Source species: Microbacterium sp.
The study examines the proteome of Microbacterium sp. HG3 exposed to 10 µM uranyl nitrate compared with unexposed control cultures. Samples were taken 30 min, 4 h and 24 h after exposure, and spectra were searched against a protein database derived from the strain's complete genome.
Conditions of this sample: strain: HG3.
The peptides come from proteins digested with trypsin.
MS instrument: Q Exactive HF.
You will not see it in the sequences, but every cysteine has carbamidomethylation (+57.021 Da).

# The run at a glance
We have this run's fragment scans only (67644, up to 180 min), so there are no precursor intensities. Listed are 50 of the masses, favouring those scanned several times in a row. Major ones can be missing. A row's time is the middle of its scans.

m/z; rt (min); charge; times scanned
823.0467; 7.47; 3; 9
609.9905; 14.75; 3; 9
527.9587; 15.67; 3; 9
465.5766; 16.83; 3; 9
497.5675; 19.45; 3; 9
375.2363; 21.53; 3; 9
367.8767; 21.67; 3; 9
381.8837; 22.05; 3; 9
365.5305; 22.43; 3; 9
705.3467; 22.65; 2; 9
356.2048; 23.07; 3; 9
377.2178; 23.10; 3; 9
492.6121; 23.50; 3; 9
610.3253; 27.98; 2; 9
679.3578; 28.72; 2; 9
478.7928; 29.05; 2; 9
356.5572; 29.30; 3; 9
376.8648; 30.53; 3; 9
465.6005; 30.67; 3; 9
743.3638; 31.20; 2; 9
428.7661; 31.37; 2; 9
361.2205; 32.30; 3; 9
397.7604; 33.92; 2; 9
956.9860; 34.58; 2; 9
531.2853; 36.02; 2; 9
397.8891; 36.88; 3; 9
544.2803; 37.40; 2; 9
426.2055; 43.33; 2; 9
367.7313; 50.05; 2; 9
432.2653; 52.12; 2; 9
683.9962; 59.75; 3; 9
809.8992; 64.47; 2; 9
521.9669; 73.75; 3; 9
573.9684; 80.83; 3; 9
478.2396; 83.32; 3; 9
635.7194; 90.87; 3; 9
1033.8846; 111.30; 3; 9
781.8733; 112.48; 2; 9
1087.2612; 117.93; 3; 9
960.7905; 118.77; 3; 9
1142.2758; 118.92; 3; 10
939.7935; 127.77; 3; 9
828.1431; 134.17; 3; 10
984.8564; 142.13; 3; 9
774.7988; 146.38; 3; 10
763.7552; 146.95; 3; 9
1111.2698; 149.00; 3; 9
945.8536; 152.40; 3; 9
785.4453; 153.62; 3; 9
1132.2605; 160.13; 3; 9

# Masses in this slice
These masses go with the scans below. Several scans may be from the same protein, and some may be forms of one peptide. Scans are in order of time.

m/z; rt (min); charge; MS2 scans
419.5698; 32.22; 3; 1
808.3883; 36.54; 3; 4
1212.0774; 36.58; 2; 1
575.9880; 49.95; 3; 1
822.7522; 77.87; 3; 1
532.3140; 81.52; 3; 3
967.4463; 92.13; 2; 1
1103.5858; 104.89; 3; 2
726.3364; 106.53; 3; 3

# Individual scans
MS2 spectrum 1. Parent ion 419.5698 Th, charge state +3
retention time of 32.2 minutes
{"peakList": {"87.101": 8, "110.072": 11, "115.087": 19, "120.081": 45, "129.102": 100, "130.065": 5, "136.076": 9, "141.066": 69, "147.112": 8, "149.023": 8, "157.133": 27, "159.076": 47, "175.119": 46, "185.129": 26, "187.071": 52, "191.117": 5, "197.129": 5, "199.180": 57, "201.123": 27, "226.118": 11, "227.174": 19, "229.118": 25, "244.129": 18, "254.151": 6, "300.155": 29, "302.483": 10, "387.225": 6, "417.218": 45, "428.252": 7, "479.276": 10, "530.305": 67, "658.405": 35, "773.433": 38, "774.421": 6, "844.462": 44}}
Sequence: ADLLADKLNQR (high, 99%)
Annotated peaks:
175.12 → y1
417.22 → y3
530.31 → y4
658.41 → y5
773.43 → y6
844.46 → y7
479.28 → y8^2+
187.07 → b2
300.16 → b3
159.08 → a2
157.13 → int LA-28
185.13 → int LA
199.18 → int LL-28
201.12 → int DL-28
227.17 → int LL
229.12 → int DL
244.13 → int DK
428.25 → int LADK

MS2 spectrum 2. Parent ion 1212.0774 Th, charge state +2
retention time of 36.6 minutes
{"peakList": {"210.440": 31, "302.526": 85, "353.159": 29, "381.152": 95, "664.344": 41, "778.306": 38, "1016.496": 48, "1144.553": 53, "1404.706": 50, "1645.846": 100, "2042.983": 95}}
Sequence: GADHPGGADQIFIQGHASPGTYAR (fairly high, 90%)
Annotated peaks:
664.34 → y6
1016.50 → y10
1144.55 → y11
1404.71 → y13
1645.85 → y15
381.15 → b4
778.31 → b9
353.16 → a4

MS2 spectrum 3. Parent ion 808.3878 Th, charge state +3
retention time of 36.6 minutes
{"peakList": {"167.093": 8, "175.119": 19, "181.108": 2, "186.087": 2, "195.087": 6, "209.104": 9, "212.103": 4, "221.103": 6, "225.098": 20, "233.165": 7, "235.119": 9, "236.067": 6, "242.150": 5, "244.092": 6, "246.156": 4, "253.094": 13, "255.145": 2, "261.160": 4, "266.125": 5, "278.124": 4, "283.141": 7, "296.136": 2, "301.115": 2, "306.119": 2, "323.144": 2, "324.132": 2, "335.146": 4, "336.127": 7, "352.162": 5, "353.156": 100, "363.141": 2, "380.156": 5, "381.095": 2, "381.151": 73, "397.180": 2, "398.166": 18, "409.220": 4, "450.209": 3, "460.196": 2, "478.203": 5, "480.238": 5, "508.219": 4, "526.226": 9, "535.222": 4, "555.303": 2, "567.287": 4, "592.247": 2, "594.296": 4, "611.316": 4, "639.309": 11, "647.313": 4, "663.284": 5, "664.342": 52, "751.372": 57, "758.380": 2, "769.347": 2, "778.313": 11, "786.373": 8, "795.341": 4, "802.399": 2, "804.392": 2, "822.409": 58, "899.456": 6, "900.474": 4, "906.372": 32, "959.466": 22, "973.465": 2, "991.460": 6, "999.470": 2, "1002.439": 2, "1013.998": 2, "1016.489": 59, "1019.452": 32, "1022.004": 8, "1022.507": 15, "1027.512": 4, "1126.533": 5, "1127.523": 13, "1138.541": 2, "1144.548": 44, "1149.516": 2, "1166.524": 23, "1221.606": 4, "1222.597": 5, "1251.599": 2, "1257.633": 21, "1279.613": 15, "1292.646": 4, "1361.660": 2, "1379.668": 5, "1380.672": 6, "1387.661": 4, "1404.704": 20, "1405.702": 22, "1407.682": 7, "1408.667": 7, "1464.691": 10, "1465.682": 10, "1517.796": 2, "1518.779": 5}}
The same neutral mass as scan 2, in a different charge state and at about the same time. Recurring here: that scan's b4, b9, y6, y10, y11 and y13.
Sequence: GADHPGGADQIFIQGHASPGTYAR (high, 99%)
Annotated peaks:
175.12 → y1
246.16 → y2
409.22 → y3
567.29 → y5
664.34 → y6
751.37 → y7
822.41 → y8
959.47 → y9
480.24 → y9^2+
1016.49 → y10
1144.55 → y11
1257.63 → y12
1404.70 → y13
1517.80 → y14
1022.00 → y20^2+
244.09 → b3
381.15 → b4
478.20 → b5
535.22 → b6
592.25 → b7
663.28 → b8
778.31 → b9
906.37 → b10
1019.45 → b11
1166.52 → b12
1279.61 → b13
1464.69 → b15
647.31 → y6-17
804.39 → y8-18
999.47 → y10-17
1126.53 → y11-18
1127.52 → y11-17
1387.66 → y13-17
363.14 → b4-18
460.20 → b5-18
323.14 → b8-18^2+
353.16 → a4
450.21 → a5
991.46 → a11
167.09 → int GH-28
181.11 → int HA-28
186.09 → int QG
195.09 → int GH
209.10 → int HA
212.10 → int PGG
225.10 → int DH-28
233.17 → int IF-28
235.12 → int HP
242.15 → int QI
253.09 → int DH
261.16 → int IF
266.13 → int GHA
278.12 → int HAS-18
283.14 → int PGGA
296.14 → int HAS
301.12 → int GGAD
324.13 → int ADH
398.17 → int PGGAD
526.23 → int PGGADQ
1022.51 → y20^2+ isotope
1405.70 → y13 isotope
1465.68 → b15 isotope

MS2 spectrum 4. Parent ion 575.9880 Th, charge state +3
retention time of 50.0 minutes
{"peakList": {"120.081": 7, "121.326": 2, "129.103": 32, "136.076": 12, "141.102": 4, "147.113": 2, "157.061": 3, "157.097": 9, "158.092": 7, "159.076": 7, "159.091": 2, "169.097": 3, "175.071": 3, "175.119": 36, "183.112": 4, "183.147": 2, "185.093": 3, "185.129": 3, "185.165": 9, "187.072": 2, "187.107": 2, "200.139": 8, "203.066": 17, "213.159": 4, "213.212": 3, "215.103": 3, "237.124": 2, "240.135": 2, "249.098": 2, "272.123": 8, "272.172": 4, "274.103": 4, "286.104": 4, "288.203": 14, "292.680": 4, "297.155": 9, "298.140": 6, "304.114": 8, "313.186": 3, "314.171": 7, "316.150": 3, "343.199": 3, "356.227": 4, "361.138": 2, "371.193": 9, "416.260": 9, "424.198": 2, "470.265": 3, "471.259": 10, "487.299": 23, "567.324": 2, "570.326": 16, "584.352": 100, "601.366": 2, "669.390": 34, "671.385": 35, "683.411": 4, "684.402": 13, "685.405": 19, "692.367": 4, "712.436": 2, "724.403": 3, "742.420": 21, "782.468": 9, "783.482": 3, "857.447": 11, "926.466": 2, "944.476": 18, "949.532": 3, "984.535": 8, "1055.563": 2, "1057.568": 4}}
Sequence: AKGVDVVLSDASPAQLR (high, 99%)
Annotated peaks:
175.12 → y1
288.20 → y2
416.26 → y3
487.30 → y4
584.35 → y5
292.68 → y5^2+
671.39 → y6
742.42 → y7
857.45 → y8
944.48 → y9
1057.57 → y10
200.14 → b2
356.23 → b4
471.26 → b5
570.33 → b6
669.39 → b7
782.47 → b8
984.54 → b10
1055.56 → b11
158.09 → y1-17
567.32 → y5-17
724.40 → y7-18
926.47 → y9-18
183.11 → b2-17
240.14 → b3-17
129.10 → int GV-28
141.10 → int PA-28
157.10 → int GV
159.08 → int AS
169.10 → int PA
175.07 → int SD-28
185.09 → int SP
185.17 → int VL-28
187.07 → int DA
187.11 → int VD-28
203.07 → int SD
213.16 → int VL
215.10 → int VD
272.12 → int GVD
274.10 → int SDA
297.16 → int PAQ
298.14 → int LSD-18
313.19 → int AQL
314.17 → int VDV
316.15 → int LSD
361.14 → int SDAS
371.19 → int GVDV

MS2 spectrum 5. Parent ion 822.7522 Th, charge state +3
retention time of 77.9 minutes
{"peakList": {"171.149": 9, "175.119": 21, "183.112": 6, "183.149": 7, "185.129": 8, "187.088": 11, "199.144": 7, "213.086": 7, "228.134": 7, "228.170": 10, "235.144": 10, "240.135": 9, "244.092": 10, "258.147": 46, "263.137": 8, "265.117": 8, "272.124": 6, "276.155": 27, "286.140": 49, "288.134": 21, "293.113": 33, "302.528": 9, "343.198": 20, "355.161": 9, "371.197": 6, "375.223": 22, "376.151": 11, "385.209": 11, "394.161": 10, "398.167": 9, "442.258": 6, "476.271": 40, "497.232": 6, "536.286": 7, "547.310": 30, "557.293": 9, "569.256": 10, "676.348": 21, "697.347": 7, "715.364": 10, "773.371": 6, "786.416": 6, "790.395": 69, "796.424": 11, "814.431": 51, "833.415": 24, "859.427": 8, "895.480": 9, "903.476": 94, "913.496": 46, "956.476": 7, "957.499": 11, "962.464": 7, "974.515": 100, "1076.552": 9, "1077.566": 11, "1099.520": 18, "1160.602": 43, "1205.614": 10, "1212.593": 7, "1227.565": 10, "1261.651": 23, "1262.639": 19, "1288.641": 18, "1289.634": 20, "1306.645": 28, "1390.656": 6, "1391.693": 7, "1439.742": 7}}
Sequence: VKDVDGTVVYETWALNEATVEK (high, 99%)
Annotated peaks:
276.16 → y2
375.22 → y3
476.27 → y4
547.31 → y5
676.35 → y6
790.40 → y7
903.48 → y8
974.52 → y9
1160.60 → y10
1261.65 → y11
228.17 → b2
343.20 → b3
442.26 → b4
557.29 → b5
715.36 → b7
814.43 → b8
913.50 → b9
1076.55 → b10
1205.61 → b11
1306.65 → b12
258.15 → y2-18
773.37 → y7-17
957.50 → y9-17
697.35 → b7-18
796.42 → b8-18
895.48 → b9-18
1288.64 → b12-18
1289.63 → b12-17
171.15 → int VV-28
185.13 → int AL
199.14 → int VV
228.13 → int LN
235.14 → int VY-28
244.09 → int NE
263.14 → int VY
265.12 → int YE-28
272.12 → int VDG
288.13 → int TW
293.11 → int YE
376.15 → int YET-18
394.16 → int YET

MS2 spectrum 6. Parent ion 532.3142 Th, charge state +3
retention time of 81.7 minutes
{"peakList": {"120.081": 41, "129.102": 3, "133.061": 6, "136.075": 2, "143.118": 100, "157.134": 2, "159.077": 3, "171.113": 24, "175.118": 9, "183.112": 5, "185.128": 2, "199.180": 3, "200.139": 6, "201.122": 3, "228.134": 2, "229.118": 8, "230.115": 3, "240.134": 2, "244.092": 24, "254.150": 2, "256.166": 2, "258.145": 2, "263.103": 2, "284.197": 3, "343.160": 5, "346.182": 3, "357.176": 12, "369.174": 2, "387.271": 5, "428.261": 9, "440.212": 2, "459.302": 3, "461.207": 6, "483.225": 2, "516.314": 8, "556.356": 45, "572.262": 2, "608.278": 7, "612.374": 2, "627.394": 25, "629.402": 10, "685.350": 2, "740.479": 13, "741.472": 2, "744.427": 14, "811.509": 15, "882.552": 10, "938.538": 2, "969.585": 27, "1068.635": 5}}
Sequence: GILDQVSAALAPGVRK (high, 99%)
Annotated peaks:
459.30 → y4
556.36 → y5
627.39 → y6
740.48 → y7
811.51 → y8
882.55 → y9
969.59 → y10
171.11 → b2
284.20 → b3
129.10 → y1-18
143.12 → a2
157.13 → int AL-28
159.08 → int SA
185.13 → int AL
200.14 → int QV-28
201.12 → int LD-28
228.13 → int QV
229.12 → int LD
230.12 → int SAA
240.13 → int VSA-18
244.09 → int DQ
254.15 → int PGV
256.17 → int AAL
258.15 → int VSA
343.16 → int DQV
357.18 → int LDQ
Apparently also in the isolation window: DGFDLELVR (2+, m/z 532.27): y1 175.12, y3 387.27, y4 516.31, y5 629.40, y6 744.43

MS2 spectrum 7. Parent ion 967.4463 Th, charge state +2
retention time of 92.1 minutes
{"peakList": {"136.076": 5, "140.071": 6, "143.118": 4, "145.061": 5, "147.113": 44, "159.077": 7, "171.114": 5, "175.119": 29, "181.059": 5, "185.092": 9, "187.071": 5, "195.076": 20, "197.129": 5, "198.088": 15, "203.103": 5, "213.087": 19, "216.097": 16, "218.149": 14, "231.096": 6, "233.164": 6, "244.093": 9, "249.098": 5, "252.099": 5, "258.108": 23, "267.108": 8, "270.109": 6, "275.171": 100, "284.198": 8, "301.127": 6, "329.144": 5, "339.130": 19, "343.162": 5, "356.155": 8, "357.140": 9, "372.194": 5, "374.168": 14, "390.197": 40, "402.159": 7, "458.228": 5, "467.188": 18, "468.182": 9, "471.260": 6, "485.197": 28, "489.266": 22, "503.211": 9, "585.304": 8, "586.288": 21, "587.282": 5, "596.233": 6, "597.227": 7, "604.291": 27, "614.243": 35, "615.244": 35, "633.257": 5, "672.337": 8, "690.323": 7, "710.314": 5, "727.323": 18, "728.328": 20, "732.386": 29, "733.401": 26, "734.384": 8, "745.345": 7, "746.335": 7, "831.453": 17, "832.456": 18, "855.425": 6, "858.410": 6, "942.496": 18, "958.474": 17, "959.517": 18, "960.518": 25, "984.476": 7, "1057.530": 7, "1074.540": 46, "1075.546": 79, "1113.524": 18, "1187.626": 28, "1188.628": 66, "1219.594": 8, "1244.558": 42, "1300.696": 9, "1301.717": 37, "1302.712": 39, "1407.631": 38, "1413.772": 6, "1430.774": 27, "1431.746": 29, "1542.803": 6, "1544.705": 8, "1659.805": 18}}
Sequence: FLEHYMEEYAAFVER (fairly high, 90%)
Annotated peaks:
175.12 → y1
855.43 → y7
984.48 → y8
1113.52 → y9
1244.56 → y10
1407.63 → y11
1544.71 → y12
390.20 → b3
690.32 → b5
372.19 → b3-18
233.16 → a2
136.08 → immonium Y

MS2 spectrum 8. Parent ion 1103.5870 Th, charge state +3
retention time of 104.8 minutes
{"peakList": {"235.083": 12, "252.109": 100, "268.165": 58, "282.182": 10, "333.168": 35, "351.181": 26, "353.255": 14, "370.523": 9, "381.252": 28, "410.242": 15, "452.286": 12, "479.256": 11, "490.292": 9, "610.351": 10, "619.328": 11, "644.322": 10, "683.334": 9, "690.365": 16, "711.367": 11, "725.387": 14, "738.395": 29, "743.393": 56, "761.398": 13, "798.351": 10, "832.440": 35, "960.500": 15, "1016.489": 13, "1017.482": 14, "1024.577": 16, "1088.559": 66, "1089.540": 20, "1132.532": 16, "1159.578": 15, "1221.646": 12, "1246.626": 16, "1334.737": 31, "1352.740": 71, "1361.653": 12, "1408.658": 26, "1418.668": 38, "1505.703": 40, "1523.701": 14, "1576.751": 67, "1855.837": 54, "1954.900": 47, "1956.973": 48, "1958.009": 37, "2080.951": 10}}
Sequence: DKLEASVPLAQSIPGLIASGDSAGAQAAAEELTK (fairly high, 90%)
Annotated peaks:
490.29 → y4
619.33 → y5
690.37 → y6
761.40 → y7
832.44 → y8
960.50 → y9
1088.56 → y11
1159.58 → y12
1246.63 → y13
1361.65 → y14
1418.67 → y15
1505.70 → y16
1576.75 → y17
1956.97 → y21
644.32 → b6
743.39 → b7
1024.58 → b10
1352.74 → b13
1221.65 → b12-18
1334.74 → b13-18
268.17 → int IPG
282.18 → int PLA
381.25 → int VPLA
410.24 → int PLAQ
452.29 → int PGLIA
610.35 → int PLAQSI

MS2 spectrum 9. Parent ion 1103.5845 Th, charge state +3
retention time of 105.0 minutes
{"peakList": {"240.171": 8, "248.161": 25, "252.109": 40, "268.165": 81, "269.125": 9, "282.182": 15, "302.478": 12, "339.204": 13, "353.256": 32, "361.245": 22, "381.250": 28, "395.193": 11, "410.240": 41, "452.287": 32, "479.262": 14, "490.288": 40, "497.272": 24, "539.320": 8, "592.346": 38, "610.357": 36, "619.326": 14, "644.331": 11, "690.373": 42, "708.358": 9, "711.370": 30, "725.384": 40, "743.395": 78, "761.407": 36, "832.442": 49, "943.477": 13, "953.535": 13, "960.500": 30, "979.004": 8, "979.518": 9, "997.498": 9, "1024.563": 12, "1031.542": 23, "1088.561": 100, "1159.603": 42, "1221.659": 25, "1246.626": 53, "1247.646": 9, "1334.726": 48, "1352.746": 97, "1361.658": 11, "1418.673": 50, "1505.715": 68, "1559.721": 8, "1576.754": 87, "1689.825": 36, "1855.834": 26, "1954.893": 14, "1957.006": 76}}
The same precursor as scan 8 and at about the same time. Recurring here: that scan's y11, y12, y13, y14, y15, y16, y17 and y21.
Sequence: DKLEASVPLAQSIPGLIASGDSAGAQAAAEELTK (high, 99%)
Annotated peaks:
248.16 → y2
361.25 → y3
490.29 → y4
619.33 → y5
690.37 → y6
761.41 → y7
832.44 → y8
960.50 → y9
1031.54 → y10
1088.56 → y11
1159.60 → y12
1246.63 → y13
1361.66 → y14
1418.67 → y15
1505.72 → y16
1576.75 → y17
1689.83 → y18
1957.01 → y21
979.00 → y21^2+
644.33 → b6
743.40 → b7
953.54 → b9
1024.56 → b10
1352.75 → b13
943.48 → y9-17
1559.72 → y17-17
339.20 → b3-18
725.38 → b7-18
1221.66 → b12-18
1334.73 → b13-18
268.17 → int IPG
282.18 → int PLA
381.25 → int VPLA
410.24 → int PLAQ
452.29 → int PGLIA
497.27 → int PLAQS
539.32 → int PGLIAS
610.36 → int PLAQSI

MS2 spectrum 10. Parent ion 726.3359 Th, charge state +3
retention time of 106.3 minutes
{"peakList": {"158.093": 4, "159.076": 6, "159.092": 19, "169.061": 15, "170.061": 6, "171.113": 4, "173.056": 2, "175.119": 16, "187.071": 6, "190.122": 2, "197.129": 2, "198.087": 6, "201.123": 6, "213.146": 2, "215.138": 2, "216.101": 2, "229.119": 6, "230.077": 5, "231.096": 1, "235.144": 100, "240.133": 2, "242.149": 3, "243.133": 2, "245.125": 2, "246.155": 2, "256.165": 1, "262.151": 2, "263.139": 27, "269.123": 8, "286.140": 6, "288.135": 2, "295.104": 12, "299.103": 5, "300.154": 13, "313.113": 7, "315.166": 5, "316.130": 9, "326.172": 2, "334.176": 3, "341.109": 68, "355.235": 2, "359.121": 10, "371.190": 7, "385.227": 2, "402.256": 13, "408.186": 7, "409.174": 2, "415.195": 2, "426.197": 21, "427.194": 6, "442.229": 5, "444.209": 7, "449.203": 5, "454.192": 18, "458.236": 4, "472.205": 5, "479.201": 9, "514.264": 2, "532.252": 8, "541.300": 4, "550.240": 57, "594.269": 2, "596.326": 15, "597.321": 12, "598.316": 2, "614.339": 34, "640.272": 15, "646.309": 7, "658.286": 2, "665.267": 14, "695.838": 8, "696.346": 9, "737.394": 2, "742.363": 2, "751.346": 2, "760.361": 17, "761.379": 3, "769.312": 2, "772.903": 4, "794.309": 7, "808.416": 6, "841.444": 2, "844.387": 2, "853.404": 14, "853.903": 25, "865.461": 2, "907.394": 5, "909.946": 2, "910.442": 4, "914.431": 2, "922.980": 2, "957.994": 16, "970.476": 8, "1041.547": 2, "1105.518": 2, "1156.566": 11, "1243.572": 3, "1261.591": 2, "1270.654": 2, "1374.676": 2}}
Sequence: EGGDLWEVLDRLEDAGCSR (high, 99%)
Annotated peaks:
175.12 → y1
262.15 → y2
479.20 → y4
550.24 → y5
665.27 → y6
794.31 → y7
907.39 → y8
532.25 → y9^2+
646.31 → y11^2+
695.84 → y12^2+
760.36 → y13^2+
853.40 → y14^2+
909.95 → y15^2+
187.07 → b2
359.12 → b4
472.21 → b5
658.29 → b6
158.09 → y1-17
245.13 → y2-17
231.10 → y4-18^2+
751.35 → y13-18^2+
844.39 → y14-18^2+
169.06 → b2-18
341.11 → b4-18
640.27 → b6-18
769.31 → b7-18
159.08 → a2
216.10 → a3
444.21 → a5
173.06 → int GD
201.12 → int DL-28
215.14 → int LE-28
229.12 → int DL
230.08 → int GGD
243.13 → int LE
286.14 → int GDL
288.14 → int WE-28
316.13 → int WE
415.20 → int DLW
514.26 → int DRLE
159.09 → immonium W
696.35 → y12^2+ isotope
853.90 → y14^2+ isotope
Apparently also in the isolation window: YVADLAAVLTEVAMDPDRAR (3+, m/z 726.04): y2 246.16, b2 263.14, b3 334.18, y3 402.26, b4 449.20, y5 614.34

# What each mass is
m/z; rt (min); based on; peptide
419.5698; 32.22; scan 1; ADLLADKLNQR
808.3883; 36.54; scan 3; GADHPGGADQIFIQGHASPGTYAR
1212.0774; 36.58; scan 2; GADHPGGADQIFIQGHASPGTYAR
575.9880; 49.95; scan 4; AKGVDVVLSDASPAQLR
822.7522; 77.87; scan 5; VKDVDGTVVYETWALNEATVEK
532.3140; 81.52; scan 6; GILDQVSAALAPGVRK
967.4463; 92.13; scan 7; FLEHYMEEYAAFVER
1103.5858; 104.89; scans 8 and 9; DKLEASVPLAQSIPGLIASGDSAGAQAAAEELTK
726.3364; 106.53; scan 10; EGGDLWEVLDRLEDAGCSR